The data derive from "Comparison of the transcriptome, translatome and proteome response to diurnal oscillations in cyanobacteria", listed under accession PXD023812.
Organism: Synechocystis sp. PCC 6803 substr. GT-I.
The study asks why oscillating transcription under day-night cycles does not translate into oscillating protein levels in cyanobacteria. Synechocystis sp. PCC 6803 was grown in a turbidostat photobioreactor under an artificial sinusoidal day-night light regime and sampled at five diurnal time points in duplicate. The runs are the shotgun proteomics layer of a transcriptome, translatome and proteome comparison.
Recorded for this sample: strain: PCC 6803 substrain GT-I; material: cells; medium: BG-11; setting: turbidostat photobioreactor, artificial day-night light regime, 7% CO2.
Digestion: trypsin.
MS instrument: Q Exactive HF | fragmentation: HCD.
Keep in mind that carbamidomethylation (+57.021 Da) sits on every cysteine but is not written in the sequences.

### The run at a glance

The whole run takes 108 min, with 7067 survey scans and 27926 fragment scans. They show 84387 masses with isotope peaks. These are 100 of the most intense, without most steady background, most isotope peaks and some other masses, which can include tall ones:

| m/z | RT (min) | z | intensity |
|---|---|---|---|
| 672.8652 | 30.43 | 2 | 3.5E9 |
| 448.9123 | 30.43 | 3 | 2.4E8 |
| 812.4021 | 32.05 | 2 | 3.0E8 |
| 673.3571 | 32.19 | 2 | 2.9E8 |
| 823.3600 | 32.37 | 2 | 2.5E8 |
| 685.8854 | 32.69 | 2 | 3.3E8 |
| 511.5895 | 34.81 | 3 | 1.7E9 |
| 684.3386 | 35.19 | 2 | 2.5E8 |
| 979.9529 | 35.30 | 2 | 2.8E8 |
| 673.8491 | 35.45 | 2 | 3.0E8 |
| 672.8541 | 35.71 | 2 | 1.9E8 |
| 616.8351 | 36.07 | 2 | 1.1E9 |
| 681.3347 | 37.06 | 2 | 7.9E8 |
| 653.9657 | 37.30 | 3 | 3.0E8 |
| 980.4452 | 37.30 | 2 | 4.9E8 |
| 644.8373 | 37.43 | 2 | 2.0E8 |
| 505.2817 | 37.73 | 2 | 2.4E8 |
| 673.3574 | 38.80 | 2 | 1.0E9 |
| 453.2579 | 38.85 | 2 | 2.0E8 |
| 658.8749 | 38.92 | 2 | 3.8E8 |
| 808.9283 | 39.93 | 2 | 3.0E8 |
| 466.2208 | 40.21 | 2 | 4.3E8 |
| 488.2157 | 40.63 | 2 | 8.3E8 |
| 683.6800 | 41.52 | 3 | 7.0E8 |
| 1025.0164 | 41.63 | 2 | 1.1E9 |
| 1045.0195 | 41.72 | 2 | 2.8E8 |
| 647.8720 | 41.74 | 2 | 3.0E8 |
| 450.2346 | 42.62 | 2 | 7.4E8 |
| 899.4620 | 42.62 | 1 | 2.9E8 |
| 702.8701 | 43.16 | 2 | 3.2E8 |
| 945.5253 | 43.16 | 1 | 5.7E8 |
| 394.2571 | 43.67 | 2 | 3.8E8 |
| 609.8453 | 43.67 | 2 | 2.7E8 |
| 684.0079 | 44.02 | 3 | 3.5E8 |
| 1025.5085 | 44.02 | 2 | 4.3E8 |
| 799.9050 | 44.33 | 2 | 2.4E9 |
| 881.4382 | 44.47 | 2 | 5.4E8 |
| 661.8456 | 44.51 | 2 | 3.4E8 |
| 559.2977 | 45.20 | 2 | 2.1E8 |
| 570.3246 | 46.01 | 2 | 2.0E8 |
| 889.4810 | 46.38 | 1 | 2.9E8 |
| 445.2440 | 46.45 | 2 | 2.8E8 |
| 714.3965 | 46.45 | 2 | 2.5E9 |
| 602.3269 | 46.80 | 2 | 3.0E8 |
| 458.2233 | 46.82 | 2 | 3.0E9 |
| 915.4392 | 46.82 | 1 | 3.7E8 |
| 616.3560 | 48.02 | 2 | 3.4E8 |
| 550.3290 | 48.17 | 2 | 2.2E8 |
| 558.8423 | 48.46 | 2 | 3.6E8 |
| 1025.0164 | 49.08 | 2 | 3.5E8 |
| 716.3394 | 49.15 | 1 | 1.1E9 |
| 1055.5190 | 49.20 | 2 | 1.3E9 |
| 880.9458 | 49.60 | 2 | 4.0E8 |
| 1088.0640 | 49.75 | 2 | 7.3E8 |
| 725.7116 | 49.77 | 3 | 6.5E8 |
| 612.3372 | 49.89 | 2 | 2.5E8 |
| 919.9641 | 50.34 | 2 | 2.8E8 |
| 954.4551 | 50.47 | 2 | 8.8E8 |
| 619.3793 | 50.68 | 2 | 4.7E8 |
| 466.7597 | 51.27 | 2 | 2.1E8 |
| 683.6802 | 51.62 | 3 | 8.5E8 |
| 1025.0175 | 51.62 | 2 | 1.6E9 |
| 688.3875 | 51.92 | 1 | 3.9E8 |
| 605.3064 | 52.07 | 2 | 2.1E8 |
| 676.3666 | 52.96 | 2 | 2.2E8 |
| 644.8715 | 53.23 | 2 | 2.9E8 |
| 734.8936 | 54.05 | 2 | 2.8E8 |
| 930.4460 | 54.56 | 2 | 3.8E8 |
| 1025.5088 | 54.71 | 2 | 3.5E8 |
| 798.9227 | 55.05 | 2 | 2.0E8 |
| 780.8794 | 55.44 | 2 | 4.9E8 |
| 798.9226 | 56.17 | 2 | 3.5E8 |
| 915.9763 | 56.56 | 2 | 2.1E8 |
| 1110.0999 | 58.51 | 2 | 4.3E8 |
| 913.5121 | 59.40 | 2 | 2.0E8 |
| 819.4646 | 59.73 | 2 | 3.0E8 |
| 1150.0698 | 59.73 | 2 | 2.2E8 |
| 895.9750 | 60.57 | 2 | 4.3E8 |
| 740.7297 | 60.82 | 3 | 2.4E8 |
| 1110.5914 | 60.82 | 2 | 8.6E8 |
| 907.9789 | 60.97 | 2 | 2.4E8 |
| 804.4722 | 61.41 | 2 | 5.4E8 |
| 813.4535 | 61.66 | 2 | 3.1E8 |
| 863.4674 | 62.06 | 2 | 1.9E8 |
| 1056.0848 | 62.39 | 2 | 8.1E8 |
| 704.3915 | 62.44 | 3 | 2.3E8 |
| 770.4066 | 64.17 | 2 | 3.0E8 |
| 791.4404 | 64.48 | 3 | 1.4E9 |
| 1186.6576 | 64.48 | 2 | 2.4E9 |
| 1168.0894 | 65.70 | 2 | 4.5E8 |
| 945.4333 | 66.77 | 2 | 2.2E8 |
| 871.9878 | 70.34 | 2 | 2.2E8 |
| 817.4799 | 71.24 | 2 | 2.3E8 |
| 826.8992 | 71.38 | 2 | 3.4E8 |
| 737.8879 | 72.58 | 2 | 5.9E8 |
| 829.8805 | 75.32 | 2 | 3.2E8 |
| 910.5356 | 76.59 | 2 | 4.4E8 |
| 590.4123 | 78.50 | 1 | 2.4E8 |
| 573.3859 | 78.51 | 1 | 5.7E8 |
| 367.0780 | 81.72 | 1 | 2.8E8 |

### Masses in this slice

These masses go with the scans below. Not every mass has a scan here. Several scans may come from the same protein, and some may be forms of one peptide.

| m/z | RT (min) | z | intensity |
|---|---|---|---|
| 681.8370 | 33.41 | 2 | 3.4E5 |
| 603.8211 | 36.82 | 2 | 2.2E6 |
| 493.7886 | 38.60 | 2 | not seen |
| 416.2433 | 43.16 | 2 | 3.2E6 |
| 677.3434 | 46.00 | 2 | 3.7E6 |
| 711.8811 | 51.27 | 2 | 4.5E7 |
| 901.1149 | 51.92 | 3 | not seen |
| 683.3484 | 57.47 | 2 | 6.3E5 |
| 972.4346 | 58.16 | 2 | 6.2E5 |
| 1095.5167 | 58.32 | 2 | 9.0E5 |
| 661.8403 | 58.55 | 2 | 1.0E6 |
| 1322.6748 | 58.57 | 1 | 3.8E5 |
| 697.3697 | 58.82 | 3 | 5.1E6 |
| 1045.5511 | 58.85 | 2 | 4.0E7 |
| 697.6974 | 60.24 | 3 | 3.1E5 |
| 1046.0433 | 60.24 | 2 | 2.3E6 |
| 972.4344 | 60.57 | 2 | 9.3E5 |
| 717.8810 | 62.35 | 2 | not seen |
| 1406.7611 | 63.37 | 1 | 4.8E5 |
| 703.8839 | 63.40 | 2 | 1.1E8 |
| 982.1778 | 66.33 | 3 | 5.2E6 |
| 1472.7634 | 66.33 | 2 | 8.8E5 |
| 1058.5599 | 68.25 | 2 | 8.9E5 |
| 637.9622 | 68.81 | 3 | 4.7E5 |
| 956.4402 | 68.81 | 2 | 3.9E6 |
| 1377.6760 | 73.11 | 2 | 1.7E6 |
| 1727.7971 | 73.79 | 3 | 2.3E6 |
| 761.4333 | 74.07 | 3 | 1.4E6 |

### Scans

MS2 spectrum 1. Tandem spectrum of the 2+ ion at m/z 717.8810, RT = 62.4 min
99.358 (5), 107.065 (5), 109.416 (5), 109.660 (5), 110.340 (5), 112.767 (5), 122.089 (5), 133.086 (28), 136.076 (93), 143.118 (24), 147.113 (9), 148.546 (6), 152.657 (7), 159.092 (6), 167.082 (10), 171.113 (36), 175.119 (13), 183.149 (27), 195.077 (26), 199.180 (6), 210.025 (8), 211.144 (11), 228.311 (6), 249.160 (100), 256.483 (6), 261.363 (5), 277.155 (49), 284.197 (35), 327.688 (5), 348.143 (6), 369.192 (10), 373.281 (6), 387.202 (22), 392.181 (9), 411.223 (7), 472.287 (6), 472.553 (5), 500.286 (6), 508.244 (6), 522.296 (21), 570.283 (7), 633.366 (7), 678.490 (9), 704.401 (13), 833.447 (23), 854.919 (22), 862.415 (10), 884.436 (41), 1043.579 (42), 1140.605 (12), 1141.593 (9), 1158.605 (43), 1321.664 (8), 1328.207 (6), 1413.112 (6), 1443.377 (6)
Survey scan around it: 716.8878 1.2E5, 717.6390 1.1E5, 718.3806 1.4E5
Match: LYS(fo)PLEAMELLK
Certainty: 90%
Other contenders: none
Source protein: Large ribosomal subunit protein uL1 (rplA, P36236)
Assignments: [(147.113, "y(1)"), (373.281, "y(3)"), (633.366, "y(5)"), (704.401, "y(6)"), (833.447, "y(7)"), (1043.579, "y(9)"), (522.296, "y(9) 2+"), (1158.605, "y(10)"), (1321.664, "y(11)"), (277.155, "b(2)"), (392.181, "b(3)"), (1140.605, "y(10)-H2O"), (1141.593, "y(10)-NH3"), (249.160, "a(2)"), (183.149, "int PL-CO"), (211.144, "int PL"), (411.223, "int PLEA"), (136.076, "imm. Y")]

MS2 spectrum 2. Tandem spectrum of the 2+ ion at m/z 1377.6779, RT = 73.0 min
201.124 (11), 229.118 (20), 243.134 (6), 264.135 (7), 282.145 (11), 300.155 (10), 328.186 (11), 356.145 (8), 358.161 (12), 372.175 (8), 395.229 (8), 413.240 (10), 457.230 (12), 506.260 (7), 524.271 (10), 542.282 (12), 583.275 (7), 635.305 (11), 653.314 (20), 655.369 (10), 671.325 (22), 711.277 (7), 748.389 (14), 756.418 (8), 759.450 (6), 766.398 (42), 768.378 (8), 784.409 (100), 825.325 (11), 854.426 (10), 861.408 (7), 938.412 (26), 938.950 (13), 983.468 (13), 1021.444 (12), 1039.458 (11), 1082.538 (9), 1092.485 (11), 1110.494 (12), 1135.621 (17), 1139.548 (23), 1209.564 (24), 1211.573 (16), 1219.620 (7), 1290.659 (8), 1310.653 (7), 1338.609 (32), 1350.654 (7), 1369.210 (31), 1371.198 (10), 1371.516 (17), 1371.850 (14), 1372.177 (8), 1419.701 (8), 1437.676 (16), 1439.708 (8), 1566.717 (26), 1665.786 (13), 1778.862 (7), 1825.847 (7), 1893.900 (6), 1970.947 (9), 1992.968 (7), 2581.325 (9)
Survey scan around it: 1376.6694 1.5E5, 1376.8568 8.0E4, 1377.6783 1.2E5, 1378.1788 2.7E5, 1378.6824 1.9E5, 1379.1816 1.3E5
Match: EIEPTTLPEEPEENITAVEVEVLSS
Certainty: 90%
Other contenders: none
Source protein: Chaperone protein ClpB 1 (clpB1, P74459)
Assignments: [(1970.947, "y(18)"), (243.134, "b(2)"), (372.175, "b(3)"), (671.325, "b(6)"), (784.409, "b(7)"), (1139.548, "b(10)"), (1893.900, "b(17)"), (1992.968, "b(18)"), (653.314, "b(6)-H2O"), (766.398, "b(7)-H2O"), (756.418, "a(7)"), (282.145, "int PTT-H2O"), (300.155, "int PTT"), (328.186, "int VEV"), (356.145, "int PEE"), (358.161, "int EVE"), (413.240, "int PTTL"), (457.230, "int VEVE"), (583.275, "int PEENI")]

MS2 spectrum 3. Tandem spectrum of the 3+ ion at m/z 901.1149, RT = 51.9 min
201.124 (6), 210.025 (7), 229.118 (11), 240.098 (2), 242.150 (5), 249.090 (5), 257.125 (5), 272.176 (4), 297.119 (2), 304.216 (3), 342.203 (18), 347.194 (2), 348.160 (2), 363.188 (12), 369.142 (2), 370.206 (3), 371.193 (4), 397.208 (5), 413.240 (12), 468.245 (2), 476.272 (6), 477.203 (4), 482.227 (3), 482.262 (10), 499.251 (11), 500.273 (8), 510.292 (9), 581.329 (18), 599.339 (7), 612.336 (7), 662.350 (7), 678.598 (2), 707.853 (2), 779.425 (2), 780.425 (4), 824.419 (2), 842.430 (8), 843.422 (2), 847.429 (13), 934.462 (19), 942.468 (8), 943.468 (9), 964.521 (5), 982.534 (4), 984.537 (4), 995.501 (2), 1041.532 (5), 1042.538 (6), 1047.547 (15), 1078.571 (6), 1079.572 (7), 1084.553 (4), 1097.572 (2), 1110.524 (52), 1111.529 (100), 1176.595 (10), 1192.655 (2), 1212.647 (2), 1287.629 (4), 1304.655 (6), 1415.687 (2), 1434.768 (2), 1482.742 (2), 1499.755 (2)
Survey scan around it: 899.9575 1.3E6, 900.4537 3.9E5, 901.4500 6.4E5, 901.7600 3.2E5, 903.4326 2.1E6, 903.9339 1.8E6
Match: IQQEITELEGQQQELSGQWLSEK
Certainty: 99%
Other contenders: none
Source protein: Chaperone protein ClpB 1 (clpB1, P74459)
Assignments: [(363.188, "y(3)"), (476.272, "y(4)"), (662.350, "y(5)"), (847.429, "y(7)"), (934.462, "y(8)"), (1047.547, "y(9)"), (1176.595, "y(10)"), (1304.655, "y(11)"), (242.150, "b(2)"), (370.206, "b(3)"), (499.251, "b(4)"), (612.336, "b(5)"), (842.430, "b(7)"), (1084.553, "b(9)"), (1287.629, "y(11)-NH3"), (1415.687, "y(12)-NH3"), (707.853, "y(12)-H2O 2+"), (482.227, "b(4)-NH3"), (824.419, "b(7)-H2O"), (371.193, "int QEI")]

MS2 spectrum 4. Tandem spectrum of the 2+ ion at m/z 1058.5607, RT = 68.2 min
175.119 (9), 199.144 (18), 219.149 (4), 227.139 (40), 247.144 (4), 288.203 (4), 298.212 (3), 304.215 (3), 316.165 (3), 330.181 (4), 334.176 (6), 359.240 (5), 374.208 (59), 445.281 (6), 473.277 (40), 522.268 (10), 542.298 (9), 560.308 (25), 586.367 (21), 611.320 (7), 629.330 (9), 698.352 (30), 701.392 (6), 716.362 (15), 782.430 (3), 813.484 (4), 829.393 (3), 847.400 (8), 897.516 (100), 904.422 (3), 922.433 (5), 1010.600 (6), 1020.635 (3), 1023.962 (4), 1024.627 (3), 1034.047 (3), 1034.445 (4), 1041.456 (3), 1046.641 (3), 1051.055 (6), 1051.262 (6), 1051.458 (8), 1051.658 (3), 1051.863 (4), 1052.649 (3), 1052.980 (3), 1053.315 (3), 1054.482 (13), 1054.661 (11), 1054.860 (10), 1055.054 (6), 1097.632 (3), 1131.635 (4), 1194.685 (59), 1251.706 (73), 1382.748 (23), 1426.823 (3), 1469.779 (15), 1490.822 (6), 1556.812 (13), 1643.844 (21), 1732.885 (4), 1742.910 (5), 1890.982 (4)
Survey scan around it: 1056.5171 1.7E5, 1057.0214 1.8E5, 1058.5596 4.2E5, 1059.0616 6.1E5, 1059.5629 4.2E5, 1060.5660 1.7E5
Match: (+26)-TVFVSSSMGPSIPVDINALR
Certainty: 85%
Other contenders: other [15%]
Source protein: Large ribosomal subunit protein uL1 (rplA, P36236)
Assignments: [(175.119, "y(1)"), (288.203, "y(2)"), (359.240, "y(3)"), (586.367, "y(5)"), (701.392, "y(6)"), (897.516, "y(8)"), (1010.600, "y(9)"), (1097.632, "y(10)"), (1194.685, "y(11)"), (1251.706, "y(12)"), (1382.748, "y(13)"), (1469.779, "y(14)"), (1556.812, "y(15)"), (1742.910, "y(17)"), (227.139, "b(2)"), (374.208, "b(3)"), (473.277, "b(4)"), (560.308, "b(5)"), (922.433, "b(9)"), (1643.844, "b(16)"), (542.298, "b(5)-H2O"), (629.330, "b(6)-H2O"), (716.362, "b(7)-H2O"), (847.400, "b(8)-H2O"), (904.422, "b(9)-H2O"), (199.144, "a(2)"), (445.281, "a(4)"), (219.149, "int VF-CO"), (247.144, "int VF"), (316.165, "int FVS-H2O"), (334.176, "int FVS")]

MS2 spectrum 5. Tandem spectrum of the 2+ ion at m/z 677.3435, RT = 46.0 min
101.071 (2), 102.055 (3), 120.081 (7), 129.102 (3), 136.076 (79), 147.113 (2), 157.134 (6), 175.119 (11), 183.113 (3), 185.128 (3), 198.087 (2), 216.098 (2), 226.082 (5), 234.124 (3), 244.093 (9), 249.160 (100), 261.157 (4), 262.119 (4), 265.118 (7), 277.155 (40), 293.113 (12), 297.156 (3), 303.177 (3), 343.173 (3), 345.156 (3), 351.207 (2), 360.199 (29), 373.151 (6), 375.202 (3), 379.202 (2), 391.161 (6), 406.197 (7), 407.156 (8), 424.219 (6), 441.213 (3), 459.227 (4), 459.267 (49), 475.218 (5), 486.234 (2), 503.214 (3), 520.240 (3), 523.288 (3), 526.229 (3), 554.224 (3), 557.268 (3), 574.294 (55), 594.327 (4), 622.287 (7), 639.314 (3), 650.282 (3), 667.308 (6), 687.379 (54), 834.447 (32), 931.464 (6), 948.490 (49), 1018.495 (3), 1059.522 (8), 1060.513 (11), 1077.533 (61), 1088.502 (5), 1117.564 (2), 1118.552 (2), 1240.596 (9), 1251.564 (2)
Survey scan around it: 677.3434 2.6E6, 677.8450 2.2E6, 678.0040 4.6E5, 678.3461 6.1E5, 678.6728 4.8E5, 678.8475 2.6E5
Match: LYENFIDVGQR
Certainty: 99%
Other contenders: none
Source protein: Sll1033 protein (sll1033, P72756)
Assignments: [(175.119, "y(1)"), (303.177, "y(2)"), (360.199, "y(3)"), (459.267, "y(4)"), (574.294, "y(5)"), (687.379, "y(6)"), (834.447, "y(7)"), (948.490, "y(8)"), (1077.533, "y(9)"), (1240.596, "y(10)"), (277.155, "b(2)"), (406.197, "b(3)"), (520.240, "b(4)"), (667.308, "b(5)"), (343.173, "y(3)-NH3"), (557.268, "y(5)-NH3"), (931.464, "y(8)-NH3"), (1059.522, "y(9)-H2O"), (1060.513, "y(9)-NH3"), (503.214, "b(4)-NH3"), (650.282, "b(5)-NH3"), (249.160, "a(2)"), (639.314, "a(5)"), (216.098, "int EN-CO"), (226.082, "int EN-H2O"), (234.124, "int NF-CO"), (244.093, "int EN"), (262.119, "int NF"), (265.118, "int YE-CO"), (293.113, "int YE"), (373.151, "int ENF-H2O"), (375.202, "int NFI"), (391.161, "int ENF"), (407.156, "int YEN"), (554.224, "int YENF"), (101.071, "imm. Q"), (102.055, "imm. E"), (120.081, "imm. F"), (136.076, "imm. Y")]

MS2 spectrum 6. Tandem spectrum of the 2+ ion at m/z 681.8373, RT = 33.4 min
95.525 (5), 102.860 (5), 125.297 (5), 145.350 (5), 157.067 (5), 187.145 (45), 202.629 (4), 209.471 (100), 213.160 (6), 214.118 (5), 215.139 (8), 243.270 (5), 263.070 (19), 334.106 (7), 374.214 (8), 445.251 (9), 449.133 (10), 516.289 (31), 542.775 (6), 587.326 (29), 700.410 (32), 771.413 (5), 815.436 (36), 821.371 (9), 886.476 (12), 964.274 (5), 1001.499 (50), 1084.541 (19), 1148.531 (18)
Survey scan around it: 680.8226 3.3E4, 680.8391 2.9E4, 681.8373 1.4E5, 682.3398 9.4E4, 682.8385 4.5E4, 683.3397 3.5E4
Match: TLM(ox)DADLAAAAQR
Certainty: 99%
Other contenders: none
Source protein: ABC transporter (sll0759, Q55619)
Assignments: [(374.214, "y(3)"), (445.251, "y(4)"), (516.289, "y(5)"), (587.326, "y(6)"), (700.410, "y(7)"), (815.436, "y(8)"), (886.476, "y(9)"), (1001.499, "y(10)"), (1148.531, "y(11)"), (215.139, "b(2)"), (1084.541, "y(11)-CH4SO"), (187.145, "a(2)"), (214.118, "int AAA"), (263.070, "int M(ox)D"), (334.106, "int M(ox)DA"), (449.133, "int M(ox)DAD")]

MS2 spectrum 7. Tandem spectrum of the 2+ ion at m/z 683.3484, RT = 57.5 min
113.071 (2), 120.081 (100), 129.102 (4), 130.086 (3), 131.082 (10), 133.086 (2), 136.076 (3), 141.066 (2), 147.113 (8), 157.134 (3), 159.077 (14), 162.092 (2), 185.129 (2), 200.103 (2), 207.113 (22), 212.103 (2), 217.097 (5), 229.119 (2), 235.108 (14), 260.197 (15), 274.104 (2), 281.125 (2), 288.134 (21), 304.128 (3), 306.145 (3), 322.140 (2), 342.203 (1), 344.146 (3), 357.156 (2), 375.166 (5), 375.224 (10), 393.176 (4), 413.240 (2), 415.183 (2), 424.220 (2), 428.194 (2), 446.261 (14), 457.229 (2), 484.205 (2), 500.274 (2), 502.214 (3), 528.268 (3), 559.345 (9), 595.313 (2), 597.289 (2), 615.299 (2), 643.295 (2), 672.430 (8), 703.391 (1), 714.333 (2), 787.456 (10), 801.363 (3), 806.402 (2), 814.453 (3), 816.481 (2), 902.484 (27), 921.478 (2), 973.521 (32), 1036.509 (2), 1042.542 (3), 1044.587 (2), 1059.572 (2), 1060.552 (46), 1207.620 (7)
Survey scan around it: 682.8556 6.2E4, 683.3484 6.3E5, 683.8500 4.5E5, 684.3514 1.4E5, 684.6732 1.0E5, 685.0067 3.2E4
Match: ASFSADDLLAN(deam)LK
Certainty: 99%
Other contenders: none
Source protein: Large ribosomal subunit protein uL1 (rplA, P36236)
Assignments: [(147.113, "y(1)"), (260.197, "y(2)"), (375.224, "y(3)"), (446.261, "y(4)"), (559.345, "y(5)"), (672.430, "y(6)"), (787.456, "y(7)"), (902.484, "y(8)"), (973.521, "y(9)"), (1060.552, "y(10)"), (1207.620, "y(11)"), (159.077, "b(2)"), (306.145, "b(3)"), (393.176, "b(4)"), (129.102, "y(1)-H2O"), (130.086, "y(1)-NH3"), (1042.542, "y(10)-H2O"), (595.313, "y(11)-H2O 2+"), (141.066, "b(2)-H2O"), (288.134, "b(3)-H2O"), (375.166, "b(4)-H2O"), (131.082, "a(2)"), (157.134, "int LA-CO"), (185.129, "int LA"), (207.113, "int SF-CO"), (217.097, "int SF-H2O"), (229.119, "int DL"), (235.108, "int SF"), (274.104, "int SAD"), (304.128, "int SFS-H2O"), (322.140, "int SFS"), (342.203, "int DLL"), (344.146, "int DDL"), (413.240, "int DLLA"), (415.183, "int ADDL"), (457.229, "int DDLL"), (120.081, "imm. F")]

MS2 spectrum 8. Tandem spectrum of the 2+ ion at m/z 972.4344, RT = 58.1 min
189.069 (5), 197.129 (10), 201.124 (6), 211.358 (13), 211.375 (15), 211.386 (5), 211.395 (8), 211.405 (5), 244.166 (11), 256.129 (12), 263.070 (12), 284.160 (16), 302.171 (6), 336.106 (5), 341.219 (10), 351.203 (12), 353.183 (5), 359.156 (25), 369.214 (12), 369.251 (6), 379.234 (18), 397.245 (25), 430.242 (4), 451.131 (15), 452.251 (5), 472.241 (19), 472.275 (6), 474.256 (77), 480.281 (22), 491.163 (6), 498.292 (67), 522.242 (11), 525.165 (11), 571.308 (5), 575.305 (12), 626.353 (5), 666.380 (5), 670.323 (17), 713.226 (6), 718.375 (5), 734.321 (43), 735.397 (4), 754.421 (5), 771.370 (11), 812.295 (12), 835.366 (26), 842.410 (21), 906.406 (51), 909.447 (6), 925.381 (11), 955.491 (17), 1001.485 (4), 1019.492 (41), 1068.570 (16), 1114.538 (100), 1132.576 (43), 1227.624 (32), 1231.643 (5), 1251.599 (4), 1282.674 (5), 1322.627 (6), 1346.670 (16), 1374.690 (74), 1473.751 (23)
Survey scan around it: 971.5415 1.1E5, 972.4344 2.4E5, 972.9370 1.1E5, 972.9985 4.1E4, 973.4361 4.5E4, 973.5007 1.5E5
Match: GMM(ox)DFDVLIATPDMM(ox)PK
Certainty: 55%
Other contenders: GMM(ox)DFDVLIATPDM(ox)MPK [35%]
Source protein: Large ribosomal subunit protein uL1 (rplA, P36236)
Assignments, taking the likeliest candidate: [(244.166, "y(2)"), (522.242, "y(4)"), (734.321, "y(6)"), (835.366, "y(7)"), (906.406, "y(8)"), (1019.492, "y(9)"), (1132.576, "y(10)"), (1231.643, "y(11)"), (1346.670, "y(12)"), (189.069, "b(2)"), (336.106, "b(3)"), (451.131, "b(4)"), (713.226, "b(6)"), (812.295, "b(7)"), (925.381, "b(8)"), (670.323, "y(6)-CH4SO"), (771.370, "y(7)-CH4SO"), (842.410, "y(8)-CH4SO"), (955.491, "y(9)-CH4SO"), (1001.485, "y(9)-H2O"), (1068.570, "y(10)-CH4SO"), (1282.674, "y(12)-CH4SO"), (491.163, "int PDMM(ox)"), (525.165, "int M(ox)DFD")]
Probably co-isolated: TEQLVFLPLTEEDSAPR [z=2] - b(3) 359.156, y(4) 430.242, b(4) 472.241, b(5) 571.308, b(6) 718.375, y(10) 1114.538, y(11) 1227.624, y(12) 1374.690, y(13) 1473.751

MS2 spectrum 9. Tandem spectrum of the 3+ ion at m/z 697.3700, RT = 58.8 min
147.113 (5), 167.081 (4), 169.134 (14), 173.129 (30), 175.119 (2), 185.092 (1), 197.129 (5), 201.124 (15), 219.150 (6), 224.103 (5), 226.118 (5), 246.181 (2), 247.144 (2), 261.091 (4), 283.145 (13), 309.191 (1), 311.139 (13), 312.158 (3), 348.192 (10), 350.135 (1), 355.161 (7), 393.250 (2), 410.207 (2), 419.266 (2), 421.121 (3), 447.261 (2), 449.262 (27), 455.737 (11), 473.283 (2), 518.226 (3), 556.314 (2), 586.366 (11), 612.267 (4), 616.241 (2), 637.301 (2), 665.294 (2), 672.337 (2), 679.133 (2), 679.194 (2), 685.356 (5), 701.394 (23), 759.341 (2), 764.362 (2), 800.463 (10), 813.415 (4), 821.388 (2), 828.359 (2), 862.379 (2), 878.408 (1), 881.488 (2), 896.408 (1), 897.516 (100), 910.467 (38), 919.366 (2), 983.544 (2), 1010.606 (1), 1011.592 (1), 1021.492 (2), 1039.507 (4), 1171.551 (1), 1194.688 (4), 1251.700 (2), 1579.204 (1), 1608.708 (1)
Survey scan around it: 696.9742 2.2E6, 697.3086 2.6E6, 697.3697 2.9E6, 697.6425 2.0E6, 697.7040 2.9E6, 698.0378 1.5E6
Against scan 4, the neutral mass is about 26.02 Da lighter. Shared peaks include scan 4's y(1), y(5), y(6), y(8), y(9), y(11) and y(12). Moved by the same mass: that scan's b(2) to 201.124, b(3) to 348.192, b(4) to 447.261.
Match: TVFVSSSMGPSIPVDINALR
Certainty: 99%
Other contenders: none
Source protein: Large ribosomal subunit protein uL1 (rplA, P36236)
Assignments: [(175.119, "y(1)"), (473.283, "y(4)"), (586.366, "y(5)"), (701.394, "y(6)"), (800.463, "y(7)"), (897.516, "y(8)"), (449.262, "y(8) 2+"), (1010.606, "y(9)"), (1194.688, "y(11)"), (1251.700, "y(12)"), (201.124, "b(2)"), (348.192, "b(3)"), (447.261, "b(4)"), (813.415, "y(16)-H2O 2+"), (821.388, "b(8)-H2O"), (878.408, "b(9)-H2O"), (173.129, "a(2)"), (419.266, "a(4)"), (167.081, "int PS-H2O"), (169.134, "int PV-CO"), (185.092, "int PS"), (197.129, "int PV"), (219.150, "int VF-CO"), (247.144, "int VF"), (312.158, "int PVD")]
Probably co-isolated: YFVSDFCMEPQEYFVK [z=3] - y(1) 147.113, y(2) 246.181, b(2) 311.139, y(3) 393.250, b(3) 410.207, y(4) 556.314, b(5) 612.267, y(5) 685.356, y(7) 910.467, b(7) 919.366, y(8) 1039.507

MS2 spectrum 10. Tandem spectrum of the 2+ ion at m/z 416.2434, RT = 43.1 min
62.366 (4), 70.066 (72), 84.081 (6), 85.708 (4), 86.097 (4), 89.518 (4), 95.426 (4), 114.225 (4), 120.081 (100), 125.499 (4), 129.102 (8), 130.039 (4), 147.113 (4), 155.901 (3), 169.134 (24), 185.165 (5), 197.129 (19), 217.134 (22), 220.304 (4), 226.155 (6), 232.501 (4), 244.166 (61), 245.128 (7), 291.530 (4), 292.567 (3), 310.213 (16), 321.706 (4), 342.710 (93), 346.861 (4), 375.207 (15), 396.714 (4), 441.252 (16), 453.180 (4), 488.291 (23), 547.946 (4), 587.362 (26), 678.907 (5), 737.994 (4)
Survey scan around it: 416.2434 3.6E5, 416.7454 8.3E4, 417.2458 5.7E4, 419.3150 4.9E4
Match: FPVLMPK
Certainty: 99%
Other contenders: none
Source protein: Sll1033 protein (sll1033, P72756)
Assignments: [(147.113, "y(1)"), (244.166, "y(2)"), (375.207, "y(3)"), (488.291, "y(4)"), (587.362, "y(5)"), (342.710, "y(6) 2+"), (245.128, "b(2)"), (129.102, "y(1)-H2O"), (226.155, "y(2)-H2O"), (217.134, "a(2)"), (169.134, "int PV-CO"), (197.129, "int PV"), (310.213, "int PVL"), (441.252, "int PVLM"), (70.066, "imm. P"), (84.081, "imm. K-NH3"), (86.097, "imm. L/I"), (120.081, "imm. F")]

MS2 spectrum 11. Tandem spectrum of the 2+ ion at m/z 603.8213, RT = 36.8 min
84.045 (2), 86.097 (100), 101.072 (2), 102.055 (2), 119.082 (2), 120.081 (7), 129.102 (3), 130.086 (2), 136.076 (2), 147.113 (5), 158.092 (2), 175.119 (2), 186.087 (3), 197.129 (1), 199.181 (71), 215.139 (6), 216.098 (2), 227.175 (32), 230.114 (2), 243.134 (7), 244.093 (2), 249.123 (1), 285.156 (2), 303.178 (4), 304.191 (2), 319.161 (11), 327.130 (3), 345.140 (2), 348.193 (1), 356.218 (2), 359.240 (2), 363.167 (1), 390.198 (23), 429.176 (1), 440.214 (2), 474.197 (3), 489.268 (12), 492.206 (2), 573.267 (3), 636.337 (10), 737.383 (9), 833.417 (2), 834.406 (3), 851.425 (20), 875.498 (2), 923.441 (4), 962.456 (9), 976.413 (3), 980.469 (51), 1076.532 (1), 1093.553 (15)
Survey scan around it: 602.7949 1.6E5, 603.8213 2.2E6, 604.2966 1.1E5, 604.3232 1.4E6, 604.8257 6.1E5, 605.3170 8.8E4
Match: ILENTFVAGDK
Certainty: 99%
Other contenders: none
Source protein: Chaperone protein ClpB 1 (clpB1, P74459)
Assignments: [(147.113, "y(1)"), (319.161, "y(3)"), (390.198, "y(4)"), (489.268, "y(5)"), (636.337, "y(6)"), (737.383, "y(7)"), (851.425, "y(8)"), (980.469, "y(9)"), (1093.553, "y(10)"), (227.175, "b(2)"), (356.218, "b(3)"), (129.102, "y(1)-H2O"), (130.086, "y(1)-NH3"), (833.417, "y(8)-H2O"), (834.406, "y(8)-NH3"), (962.456, "y(9)-H2O"), (1076.532, "y(10)-NH3"), (199.181, "a(2)"), (215.139, "int LE-CO"), (216.098, "int NT"), (243.134, "int LE"), (244.093, "int EN"), (249.123, "int TF"), (327.130, "int ENT-H2O"), (345.140, "int ENT"), (348.193, "int TFV"), (363.167, "int NTF"), (492.206, "int ENTF"), (84.045, "imm. E-H2O"), (86.097, "imm. L/I"), (102.055, "imm. E"), (120.081, "imm. F")]

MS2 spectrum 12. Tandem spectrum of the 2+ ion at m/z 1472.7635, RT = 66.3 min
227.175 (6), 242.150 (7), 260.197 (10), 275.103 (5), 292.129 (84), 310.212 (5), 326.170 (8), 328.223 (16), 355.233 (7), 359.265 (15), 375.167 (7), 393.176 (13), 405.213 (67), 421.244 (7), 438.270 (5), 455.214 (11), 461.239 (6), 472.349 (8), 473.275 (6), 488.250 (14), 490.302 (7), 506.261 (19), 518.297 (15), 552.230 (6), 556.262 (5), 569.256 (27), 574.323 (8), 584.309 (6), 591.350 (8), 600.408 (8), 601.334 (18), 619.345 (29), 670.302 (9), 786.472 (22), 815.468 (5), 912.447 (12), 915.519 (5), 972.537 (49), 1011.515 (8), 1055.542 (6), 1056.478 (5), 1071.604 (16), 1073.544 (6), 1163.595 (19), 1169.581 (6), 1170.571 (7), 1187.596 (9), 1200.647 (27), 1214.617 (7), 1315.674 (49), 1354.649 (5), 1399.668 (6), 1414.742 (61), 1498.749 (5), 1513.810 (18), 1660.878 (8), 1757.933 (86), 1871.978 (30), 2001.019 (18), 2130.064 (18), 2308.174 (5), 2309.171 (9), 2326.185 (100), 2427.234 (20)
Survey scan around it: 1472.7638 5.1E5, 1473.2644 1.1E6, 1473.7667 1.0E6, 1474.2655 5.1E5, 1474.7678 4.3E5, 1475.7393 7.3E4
Match: YQLLTPVEENPFVVDEVGEGEQIVLK
Certainty: 99%
Other contenders: none
Source protein: Sll1033 protein (sll1033, P72756)
Assignments: [(260.197, "y(2)"), (359.265, "y(3)"), (472.349, "y(4)"), (600.408, "y(5)"), (786.472, "y(7)"), (915.519, "y(8)"), (972.537, "y(9)"), (1071.604, "y(10)"), (1200.647, "y(11)"), (1315.674, "y(12)"), (1414.742, "y(13)"), (1513.810, "y(14)"), (1660.878, "y(15)"), (1757.933, "y(16)"), (1871.978, "y(17)"), (2001.019, "y(18)"), (2130.064, "y(19)"), (2326.185, "y(21)"), (1163.595, "y(21) 2+"), (2427.234, "y(22)"), (292.129, "b(2)"), (405.213, "b(3)"), (518.297, "b(4)"), (619.345, "b(5)"), (815.468, "b(7)"), (1073.544, "b(9)"), (1187.596, "b(10)"), (2308.174, "y(21)-H2O"), (2309.171, "y(21)-NH3"), (275.103, "b(2)-NH3"), (601.334, "b(5)-H2O"), (1055.542, "b(9)-H2O"), (1169.581, "b(10)-H2O"), (1170.571, "b(10)-NH3"), (490.302, "a(4)"), (591.350, "a(5)"), (227.175, "int LL"), (242.150, "int QL"), (310.212, "int LLT-H2O"), (326.170, "int PVE"), (328.223, "int LLT"), (355.233, "int QLL"), (455.214, "int PVEE"), (461.239, "int FVVD"), (569.256, "int PVEEN")]

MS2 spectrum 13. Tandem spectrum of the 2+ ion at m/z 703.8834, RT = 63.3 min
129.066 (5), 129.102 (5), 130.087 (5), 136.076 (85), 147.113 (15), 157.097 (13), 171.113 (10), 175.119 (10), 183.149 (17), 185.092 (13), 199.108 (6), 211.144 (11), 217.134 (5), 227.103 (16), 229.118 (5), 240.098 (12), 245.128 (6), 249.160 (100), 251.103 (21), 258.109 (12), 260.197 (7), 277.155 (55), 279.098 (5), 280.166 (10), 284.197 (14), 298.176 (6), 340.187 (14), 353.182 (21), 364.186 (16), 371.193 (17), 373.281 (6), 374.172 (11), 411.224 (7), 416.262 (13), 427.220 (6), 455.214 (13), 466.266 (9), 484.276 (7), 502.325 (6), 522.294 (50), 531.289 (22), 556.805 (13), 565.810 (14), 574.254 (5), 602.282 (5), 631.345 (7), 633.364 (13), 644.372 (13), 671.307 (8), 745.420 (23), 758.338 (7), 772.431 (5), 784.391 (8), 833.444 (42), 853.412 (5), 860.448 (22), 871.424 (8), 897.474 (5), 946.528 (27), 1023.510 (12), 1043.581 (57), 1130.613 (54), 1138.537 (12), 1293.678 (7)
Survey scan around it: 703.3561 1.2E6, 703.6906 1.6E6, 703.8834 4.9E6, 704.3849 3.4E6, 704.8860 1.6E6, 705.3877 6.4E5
Compared with scan 1, the neutral mass is about 28.00 Da lighter. Recurring here: that scan's b(2), y(1), y(3), y(5), y(7), y(9) and y(9) 2+. Shifted by that mass: scan 1's b(3) to 364.186, y(10) to 1130.613, y(11) to 1293.678.
Match: LYSPLEAMELLK
Certainty: 99%
Other contenders: none
Source protein: Large ribosomal subunit protein uL1 (rplA, P36236)
Assignments: [(147.113, "y(1)"), (260.197, "y(2)"), (373.281, "y(3)"), (502.325, "y(4)"), (633.364, "y(5)"), (833.444, "y(7)"), (946.528, "y(8)"), (1043.581, "y(9)"), (522.294, "y(9) 2+"), (1130.613, "y(10)"), (565.810, "y(10) 2+"), (1293.678, "y(11)"), (277.155, "b(2)"), (364.186, "b(3)"), (129.102, "y(1)-H2O"), (130.087, "y(1)-NH3"), (556.805, "y(10)-H2O 2+"), (249.160, "a(2)"), (157.097, "int SP-CO"), (183.149, "int PL-CO"), (185.092, "int SP"), (211.144, "int PL"), (251.103, "int YS"), (280.166, "int SPL-H2O"), (298.176, "int SPL"), (340.187, "int PLE"), (374.172, "int MEL"), (411.224, "int PLEA"), (427.220, "int SPLE"), (671.307, "int PLEAME"), (136.076, "imm. Y")]
Probably co-isolated: EQLIFPEIDYDTIDQIR [z=3] - y(1) 175.119, b(2) 258.109, b(3) 371.193, y(3) 416.262, b(4) 484.276, y(4) 531.289, b(5) 631.345, y(5) 644.372, y(6) 745.420, y(7) 860.448, y(8) 1023.510, y(9) 1138.537

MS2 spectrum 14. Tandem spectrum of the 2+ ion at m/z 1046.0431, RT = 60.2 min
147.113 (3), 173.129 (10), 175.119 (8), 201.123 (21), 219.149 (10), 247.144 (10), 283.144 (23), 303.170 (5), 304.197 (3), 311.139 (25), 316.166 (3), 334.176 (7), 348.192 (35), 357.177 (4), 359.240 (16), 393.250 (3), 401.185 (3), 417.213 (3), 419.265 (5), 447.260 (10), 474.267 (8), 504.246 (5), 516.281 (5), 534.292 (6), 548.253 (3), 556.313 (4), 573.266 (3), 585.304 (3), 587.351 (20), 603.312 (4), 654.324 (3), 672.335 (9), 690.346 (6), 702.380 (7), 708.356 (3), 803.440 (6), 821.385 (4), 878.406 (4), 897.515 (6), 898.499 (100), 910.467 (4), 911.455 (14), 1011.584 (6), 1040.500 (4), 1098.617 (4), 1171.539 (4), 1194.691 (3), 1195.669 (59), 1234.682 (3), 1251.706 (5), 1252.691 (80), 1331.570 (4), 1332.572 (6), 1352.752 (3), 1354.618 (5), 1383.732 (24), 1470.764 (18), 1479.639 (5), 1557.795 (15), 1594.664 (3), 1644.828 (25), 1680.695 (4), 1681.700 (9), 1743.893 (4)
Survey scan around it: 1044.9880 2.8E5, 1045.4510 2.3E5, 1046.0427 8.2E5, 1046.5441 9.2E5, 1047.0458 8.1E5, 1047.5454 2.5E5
Against scan 9, the neutral mass is about 0.98 Da heavier. Shared peaks include scan 9's b(2), b(3), b(4) and y(1). Shifted by that mass: scan 9's y(4) to 474.267, y(5) to 587.351, y(6) to 702.380, y(8) to 898.499, y(9) to 1011.584.
Match: TVFVSSSMGPSIPVDIN(deam)ALR
Certainty: 99%
Other contenders: none
Source protein: Large ribosomal subunit protein uL1 (rplA, P36236)
Assignments: [(175.119, "y(1)"), (359.240, "y(3)"), (474.267, "y(4)"), (587.351, "y(5)"), (702.380, "y(6)"), (898.499, "y(8)"), (1011.584, "y(9)"), (1098.617, "y(10)"), (1195.669, "y(11)"), (1252.691, "y(12)"), (1383.732, "y(13)"), (1470.764, "y(14)"), (1557.795, "y(15)"), (1644.828, "y(16)"), (1743.893, "y(17)"), (201.123, "b(2)"), (348.192, "b(3)"), (447.260, "b(4)"), (534.292, "b(5)"), (708.356, "b(7)"), (1234.682, "y(12)-H2O"), (516.281, "b(5)-H2O"), (603.312, "b(6)-H2O"), (690.346, "b(7)-H2O"), (821.385, "b(8)-H2O"), (878.406, "b(9)-H2O"), (173.129, "a(2)"), (419.265, "a(4)"), (219.149, "int VF-CO"), (247.144, "int VF"), (316.166, "int FVS-H2O"), (334.176, "int FVS")]

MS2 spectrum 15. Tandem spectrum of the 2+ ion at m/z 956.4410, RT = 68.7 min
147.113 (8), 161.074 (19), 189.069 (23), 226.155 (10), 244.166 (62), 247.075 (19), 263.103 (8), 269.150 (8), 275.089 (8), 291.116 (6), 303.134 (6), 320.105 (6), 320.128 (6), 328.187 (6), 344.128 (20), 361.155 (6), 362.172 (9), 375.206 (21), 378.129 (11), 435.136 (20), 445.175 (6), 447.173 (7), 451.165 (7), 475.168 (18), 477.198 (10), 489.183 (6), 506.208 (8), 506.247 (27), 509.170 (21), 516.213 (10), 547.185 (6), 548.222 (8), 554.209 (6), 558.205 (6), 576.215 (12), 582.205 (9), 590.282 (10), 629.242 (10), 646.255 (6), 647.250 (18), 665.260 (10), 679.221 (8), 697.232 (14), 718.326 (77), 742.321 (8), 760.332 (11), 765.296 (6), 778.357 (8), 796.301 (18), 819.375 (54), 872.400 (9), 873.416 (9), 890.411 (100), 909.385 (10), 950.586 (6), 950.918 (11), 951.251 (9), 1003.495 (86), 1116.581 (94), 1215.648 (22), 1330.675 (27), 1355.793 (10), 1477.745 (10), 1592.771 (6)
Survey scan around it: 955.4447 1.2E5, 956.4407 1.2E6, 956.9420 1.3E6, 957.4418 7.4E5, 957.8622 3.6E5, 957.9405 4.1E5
Match: GMMDFDVLIATPDMMPK
Certainty: 99%
Other contenders: none
Source protein: Large ribosomal subunit protein uL1 (rplA, P36236)
Assignments: [(147.113, "y(1)"), (244.166, "y(2)"), (375.206, "y(3)"), (506.247, "y(4)"), (718.326, "y(6)"), (819.375, "y(7)"), (890.411, "y(8)"), (1003.495, "y(9)"), (1116.581, "y(10)"), (1215.648, "y(11)"), (1330.675, "y(12)"), (1477.745, "y(13)"), (1592.771, "y(14)"), (189.069, "b(2)"), (435.136, "b(4)"), (582.205, "b(5)"), (697.232, "b(6)"), (796.301, "b(7)"), (909.385, "b(8)"), (226.155, "y(2)-H2O"), (872.400, "y(8)-H2O"), (679.221, "b(6)-H2O"), (161.074, "a(2)"), (554.209, "a(5)"), (247.075, "int MD"), (263.103, "int DF"), (328.187, "int DVL"), (344.128, "int PDM"), (362.172, "int FDV"), (378.129, "int DFD"), (445.175, "int TPDM"), (475.168, "int PDMM"), (477.198, "int DFDV"), (509.170, "int MDFD")]

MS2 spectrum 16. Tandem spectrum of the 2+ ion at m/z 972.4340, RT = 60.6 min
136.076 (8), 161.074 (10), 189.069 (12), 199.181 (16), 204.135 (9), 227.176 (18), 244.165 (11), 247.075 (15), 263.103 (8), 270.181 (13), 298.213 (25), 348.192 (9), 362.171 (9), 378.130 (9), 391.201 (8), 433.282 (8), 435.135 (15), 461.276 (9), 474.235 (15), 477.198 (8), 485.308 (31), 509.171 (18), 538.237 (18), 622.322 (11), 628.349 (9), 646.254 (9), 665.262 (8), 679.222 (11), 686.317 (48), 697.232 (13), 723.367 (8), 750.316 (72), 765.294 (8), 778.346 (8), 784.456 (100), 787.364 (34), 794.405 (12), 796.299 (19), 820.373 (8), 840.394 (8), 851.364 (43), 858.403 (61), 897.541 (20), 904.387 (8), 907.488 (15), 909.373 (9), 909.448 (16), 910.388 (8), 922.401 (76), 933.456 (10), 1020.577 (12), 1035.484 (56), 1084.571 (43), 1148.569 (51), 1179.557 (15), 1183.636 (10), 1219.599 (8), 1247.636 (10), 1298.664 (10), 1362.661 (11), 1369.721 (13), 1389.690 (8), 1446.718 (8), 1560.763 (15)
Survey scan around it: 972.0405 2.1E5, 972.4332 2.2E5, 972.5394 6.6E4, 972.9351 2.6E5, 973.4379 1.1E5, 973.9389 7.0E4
Against scan 15, this peptide measures about 31.99 Da heavier. Shared peaks include scan 15's b(2), b(4), b(6), b(7) and y(2). Moved by the same mass: that scan's y(4) to 538.237, y(6) to 750.316, y(7) to 851.364, y(8) to 922.401, y(9) to 1035.484.
Match: GMMDFDVLIATPDM(ox)M(ox)PK
Certainty: 99%
Other contenders: none
Source protein: Large ribosomal subunit protein uL1 (rplA, P36236)
Assignments: [(244.165, "y(2)"), (391.201, "y(3)"), (538.237, "y(4)"), (750.316, "y(6)"), (851.364, "y(7)"), (922.401, "y(8)"), (1035.484, "y(9)"), (1148.569, "y(10)"), (1247.636, "y(11)"), (1362.661, "y(12)"), (189.069, "b(2)"), (435.135, "b(4)"), (697.232, "b(6)"), (796.299, "b(7)"), (474.235, "y(4)-CH4SO"), (686.317, "y(6)-CH4SO"), (787.364, "y(7)-CH4SO"), (858.403, "y(8)-CH4SO"), (904.387, "y(8)-H2O"), (1084.571, "y(10)-CH4SO"), (1183.636, "y(11)-CH4SO"), (1298.664, "y(12)-CH4SO"), (1560.763, "y(14)-CH4SO"), (679.222, "b(6)-H2O"), (161.074, "a(2)"), (298.213, "int LIA"), (362.171, "int FDV"), (378.130, "int DFD"), (477.198, "int DFDV"), (509.171, "int MDFD")]

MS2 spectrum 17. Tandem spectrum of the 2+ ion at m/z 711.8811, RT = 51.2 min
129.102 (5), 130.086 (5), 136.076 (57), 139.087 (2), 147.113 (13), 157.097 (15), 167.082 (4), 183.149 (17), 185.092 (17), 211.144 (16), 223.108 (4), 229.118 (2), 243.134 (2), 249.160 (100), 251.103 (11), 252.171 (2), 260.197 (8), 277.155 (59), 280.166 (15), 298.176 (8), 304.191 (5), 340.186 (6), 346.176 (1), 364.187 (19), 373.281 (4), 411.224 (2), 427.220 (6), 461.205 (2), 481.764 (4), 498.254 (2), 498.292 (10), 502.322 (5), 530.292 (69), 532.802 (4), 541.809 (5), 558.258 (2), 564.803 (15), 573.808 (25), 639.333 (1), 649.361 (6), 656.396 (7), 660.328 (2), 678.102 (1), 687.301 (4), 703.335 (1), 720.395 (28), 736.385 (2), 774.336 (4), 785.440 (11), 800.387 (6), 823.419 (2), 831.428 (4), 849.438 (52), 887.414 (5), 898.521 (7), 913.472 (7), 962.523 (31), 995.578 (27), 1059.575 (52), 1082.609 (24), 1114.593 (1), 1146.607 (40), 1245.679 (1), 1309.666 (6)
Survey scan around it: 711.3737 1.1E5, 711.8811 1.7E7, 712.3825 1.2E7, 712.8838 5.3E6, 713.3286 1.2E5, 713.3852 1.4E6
Relative to scan 13, this peptide measures about 16.00 Da heavier. Recurring here: scan 13's b(2), b(3), y(1), y(2), y(3) and y(4). Shifted by that mass, divided by the ion's charge: that scan's y(5) to 649.361, y(7) to 849.438, y(8) to 962.523, y(9) to 1059.575, y(9) 2+ to 530.292.
Match: LYSPLEAM(ox)ELLK
Certainty: 99%
Other contenders: none
Source protein: Large ribosomal subunit protein uL1 (rplA, P36236)
Assignments: [(147.113, "y(1)"), (260.197, "y(2)"), (373.281, "y(3)"), (502.322, "y(4)"), (649.361, "y(5)"), (720.395, "y(6)"), (849.438, "y(7)"), (962.523, "y(8)"), (481.764, "y(8) 2+"), (1059.575, "y(9)"), (530.292, "y(9) 2+"), (1146.607, "y(10)"), (573.808, "y(10) 2+"), (1309.666, "y(11)"), (277.155, "b(2)"), (364.187, "b(3)"), (129.102, "y(1)-H2O"), (130.086, "y(1)-NH3"), (656.396, "y(6)-CH4SO"), (785.440, "y(7)-CH4SO"), (831.428, "y(7)-H2O"), (898.521, "y(8)-CH4SO"), (995.578, "y(9)-CH4SO"), (498.292, "y(9)-CH4SO 2+"), (1082.609, "y(10)-CH4SO"), (541.809, "y(10)-CH4SO 2+"), (564.803, "y(10)-H2O 2+"), (1245.679, "y(11)-CH4SO"), (346.176, "b(3)-H2O"), (249.160, "a(2)"), (157.097, "int SP-CO"), (167.082, "int SP-H2O"), (183.149, "int PL-CO"), (185.092, "int SP"), (211.144, "int PL"), (223.108, "int YS-CO"), (243.134, "int LE"), (251.103, "int YS"), (280.166, "int SPL-H2O"), (298.176, "int SPL"), (340.186, "int PLE"), (411.224, "int PLEA"), (427.220, "int SPLE"), (461.205, "int LEAM(ox)"), (558.258, "int PLEAM(ox)"), (687.301, "int PLEAM(ox)E"), (136.076, "imm. Y")]

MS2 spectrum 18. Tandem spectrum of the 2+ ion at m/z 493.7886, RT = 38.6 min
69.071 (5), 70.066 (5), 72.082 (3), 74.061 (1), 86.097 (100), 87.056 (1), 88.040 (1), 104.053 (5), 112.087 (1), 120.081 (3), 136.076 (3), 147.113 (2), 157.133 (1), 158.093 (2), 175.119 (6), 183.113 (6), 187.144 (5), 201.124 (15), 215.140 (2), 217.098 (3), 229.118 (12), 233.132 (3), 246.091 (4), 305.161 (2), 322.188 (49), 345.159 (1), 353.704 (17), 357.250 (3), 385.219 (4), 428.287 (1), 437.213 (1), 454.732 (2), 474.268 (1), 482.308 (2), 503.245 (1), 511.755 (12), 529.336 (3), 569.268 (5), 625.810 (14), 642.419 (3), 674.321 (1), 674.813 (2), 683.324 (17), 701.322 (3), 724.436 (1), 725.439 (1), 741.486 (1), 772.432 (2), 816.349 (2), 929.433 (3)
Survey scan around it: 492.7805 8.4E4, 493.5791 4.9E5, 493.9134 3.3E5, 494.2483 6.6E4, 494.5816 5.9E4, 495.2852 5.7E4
Match: MNVLTAPIK
Certainty: 99%
Other contenders: none
Source protein: Sll1222 protein (sll1222, P74023)
Assignments: [(147.113, "y(1)"), (357.250, "y(3)"), (428.287, "y(4)"), (529.336, "y(5)"), (642.419, "y(6)"), (741.486, "y(7)"), (246.091, "b(2)"), (345.159, "b(3)"), (70.066, "imm. P"), (72.082, "imm. V"), (74.061, "imm. T"), (86.097, "imm. L/I"), (87.056, "imm. N"), (104.053, "imm. M")]

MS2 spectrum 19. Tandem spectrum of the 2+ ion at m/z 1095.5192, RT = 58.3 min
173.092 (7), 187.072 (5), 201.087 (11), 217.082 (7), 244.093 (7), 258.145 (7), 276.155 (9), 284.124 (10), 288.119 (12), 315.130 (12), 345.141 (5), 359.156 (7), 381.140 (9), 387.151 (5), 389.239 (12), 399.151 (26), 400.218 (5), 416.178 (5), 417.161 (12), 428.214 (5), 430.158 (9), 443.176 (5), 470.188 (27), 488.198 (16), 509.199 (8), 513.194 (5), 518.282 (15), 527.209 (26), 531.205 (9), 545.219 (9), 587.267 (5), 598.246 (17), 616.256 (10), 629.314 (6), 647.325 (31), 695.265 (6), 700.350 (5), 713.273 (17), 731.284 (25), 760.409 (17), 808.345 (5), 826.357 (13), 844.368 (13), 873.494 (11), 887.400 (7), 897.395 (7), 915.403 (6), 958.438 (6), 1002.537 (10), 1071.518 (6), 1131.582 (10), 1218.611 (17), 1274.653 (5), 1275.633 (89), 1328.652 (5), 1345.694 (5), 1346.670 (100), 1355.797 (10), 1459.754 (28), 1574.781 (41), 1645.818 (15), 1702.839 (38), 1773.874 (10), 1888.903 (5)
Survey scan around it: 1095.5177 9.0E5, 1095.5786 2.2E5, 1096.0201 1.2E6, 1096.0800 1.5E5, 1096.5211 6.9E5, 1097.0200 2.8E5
Match: EATDAGADIAGSEELIEEIQ(deam)K
Certainty: 99%
Other contenders: none
Source protein: Large ribosomal subunit protein uL1 (rplA, P36236)
Assignments: [(276.155, "y(2)"), (389.239, "y(3)"), (518.282, "y(4)"), (647.325, "y(5)"), (760.409, "y(6)"), (873.494, "y(7)"), (1002.537, "y(8)"), (1131.582, "y(9)"), (1218.611, "y(10)"), (1275.633, "y(11)"), (1346.670, "y(12)"), (1459.754, "y(13)"), (1574.781, "y(14)"), (1645.818, "y(15)"), (1702.839, "y(16)"), (1773.874, "y(17)"), (1888.903, "y(18)"), (201.087, "b(2)"), (417.161, "b(4)"), (488.198, "b(5)"), (545.219, "b(6)"), (616.256, "b(7)"), (731.284, "b(8)"), (844.368, "b(9)"), (915.403, "b(10)"), (258.145, "y(2)-H2O"), (629.314, "y(5)-H2O"), (1328.652, "y(12)-H2O"), (284.124, "b(3)-H2O"), (399.151, "b(4)-H2O"), (470.188, "b(5)-H2O"), (527.209, "b(6)-H2O"), (598.246, "b(7)-H2O"), (713.273, "b(8)-H2O"), (826.357, "b(9)-H2O"), (897.395, "b(10)-H2O"), (173.092, "a(2)"), (187.072, "int DA"), (217.082, "int TD"), (244.093, "int DAG"), (288.119, "int ATD"), (315.130, "int DAGA"), (345.141, "int TDAG"), (359.156, "int ATDA")]

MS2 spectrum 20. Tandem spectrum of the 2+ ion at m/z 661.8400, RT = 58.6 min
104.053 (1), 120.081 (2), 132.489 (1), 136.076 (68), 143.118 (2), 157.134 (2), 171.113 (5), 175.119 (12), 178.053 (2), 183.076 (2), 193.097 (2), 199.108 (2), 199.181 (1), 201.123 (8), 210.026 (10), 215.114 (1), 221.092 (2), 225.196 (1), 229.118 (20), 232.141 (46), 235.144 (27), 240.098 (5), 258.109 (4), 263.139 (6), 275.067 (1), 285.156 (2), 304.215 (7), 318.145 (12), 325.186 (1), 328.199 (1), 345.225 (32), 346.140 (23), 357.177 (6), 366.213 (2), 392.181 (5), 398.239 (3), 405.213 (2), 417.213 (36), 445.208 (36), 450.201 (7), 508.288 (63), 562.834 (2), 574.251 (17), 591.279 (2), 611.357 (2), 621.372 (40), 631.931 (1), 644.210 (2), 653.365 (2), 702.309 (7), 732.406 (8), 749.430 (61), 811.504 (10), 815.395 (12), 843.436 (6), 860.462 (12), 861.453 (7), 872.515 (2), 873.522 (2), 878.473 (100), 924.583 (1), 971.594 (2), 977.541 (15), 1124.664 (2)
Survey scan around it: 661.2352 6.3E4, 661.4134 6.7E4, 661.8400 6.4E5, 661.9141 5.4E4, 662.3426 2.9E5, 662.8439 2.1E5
Match: (pyro)-QAYVEQLYLGR
Certainty: 99%
Other contenders: none
Source protein: Chaperone protein ClpB 1 (clpB1, P74459)
Assignments: [(175.119, "y(1)"), (232.141, "y(2)"), (345.225, "y(3)"), (508.288, "y(4)"), (621.372, "y(5)"), (749.430, "y(6)"), (878.473, "y(7)"), (977.541, "y(8)"), (183.076, "b(2)"), (346.140, "b(3)"), (445.208, "b(4)"), (574.251, "b(5)"), (702.309, "b(6)"), (815.395, "b(7)"), (215.114, "y(2)-NH3"), (328.199, "y(3)-NH3"), (732.406, "y(6)-NH3"), (860.462, "y(7)-H2O"), (861.453, "y(7)-NH3"), (318.145, "a(3)"), (417.213, "a(4)"), (143.118, "int LG-CO"), (171.113, "int LG"), (201.123, "int VE-CO"), (229.118, "int VE"), (235.144, "int YV-CO"), (240.098, "int EQ-H2O"), (258.109, "int EQ"), (263.139, "int YV"), (357.177, "int VEQ"), (392.181, "int YVE"), (405.213, "int QLY"), (136.076, "imm. Y")]

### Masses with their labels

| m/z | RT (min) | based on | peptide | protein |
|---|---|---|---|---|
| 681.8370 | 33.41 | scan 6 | TLM(ox)DADLAAAAQR | ABC transporter (Q55619) |
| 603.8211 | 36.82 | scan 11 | ILENTFVAGDK | clpB1 |
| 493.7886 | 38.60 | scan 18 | MNVLTAPIK | Sll1222 protein (P74023) |
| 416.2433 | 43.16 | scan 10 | FPVLMPK | Sll1033 protein (P72756) |
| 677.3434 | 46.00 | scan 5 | LYENFIDVGQR | Sll1033 protein (P72756) |
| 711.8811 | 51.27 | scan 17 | LYSPLEAM(ox)ELLK | rplA |
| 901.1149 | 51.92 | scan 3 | IQQEITELEGQQQELSGQWLSEK | clpB1 |
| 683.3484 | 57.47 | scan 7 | ASFSADDLLAN(deam)LK | rplA |
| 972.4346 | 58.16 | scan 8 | GMM(ox)DFDVLIATPDMM(ox)PK (site uncertain) | rplA |
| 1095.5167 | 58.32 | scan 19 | EATDAGADIAGSEELIEEIQ(deam)K | rplA |
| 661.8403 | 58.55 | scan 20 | (pyro)-QAYVEQLYLGR | clpB1 |
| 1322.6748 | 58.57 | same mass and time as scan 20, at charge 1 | (pyro)-QAYVEQLYLGR | clpB1 |
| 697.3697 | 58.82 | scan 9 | TVFVSSSMGPSIPVDINALR | rplA |
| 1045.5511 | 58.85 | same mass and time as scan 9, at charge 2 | TVFVSSSMGPSIPVDINALR | rplA |
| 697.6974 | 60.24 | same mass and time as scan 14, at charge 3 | TVFVSSSMGPSIPVDIN(deam)ALR | rplA |
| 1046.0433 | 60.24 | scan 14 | TVFVSSSMGPSIPVDIN(deam)ALR | rplA |
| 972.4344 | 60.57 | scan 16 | GMMDFDVLIATPDM(ox)M(ox)PK | rplA |
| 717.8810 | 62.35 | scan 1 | LYS(fo)PLEAMELLK | rplA |
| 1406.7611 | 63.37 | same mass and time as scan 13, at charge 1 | LYSPLEAMELLK | rplA |
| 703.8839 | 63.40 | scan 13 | LYSPLEAMELLK | rplA |
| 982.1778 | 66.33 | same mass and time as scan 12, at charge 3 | YQLLTPVEENPFVVDEVGEGEQIVLK | Sll1033 protein (P72756) |
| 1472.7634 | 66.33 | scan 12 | YQLLTPVEENPFVVDEVGEGEQIVLK | Sll1033 protein (P72756) |
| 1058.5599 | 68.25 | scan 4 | (+26)-TVFVSSSMGPSIPVDINALR | rplA |
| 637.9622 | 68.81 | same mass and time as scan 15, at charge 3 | GMMDFDVLIATPDMMPK | rplA |
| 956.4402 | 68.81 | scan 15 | GMMDFDVLIATPDMMPK | rplA |
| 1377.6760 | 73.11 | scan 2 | EIEPTTLPEEPEENITAVEVEVLSS | clpB1 |
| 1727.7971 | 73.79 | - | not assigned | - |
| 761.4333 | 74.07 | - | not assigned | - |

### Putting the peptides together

- Scans 1, 4, 7, 8, 9, 13, 14, 15, 16, 17 and 19: 5 peptides of Large ribosomal subunit protein uL1 (rplA, P36236). These scans cover residues 21-32, 87-124, 179-191 and 212-231 of its 238 residues.
- Scans 2, 3, 11 and 20: 4 peptides of Chaperone protein ClpB 1 (clpB1, P74459). These scans cover residues 77-87, 455-477, 849-859 and 874-898 of its 898 residues.
- Scans 5, 10 and 12: 3 peptides of Sll1033 protein (sll1033, P72756). These scans cover residues 82-118 and 175-181 of its 668 residues.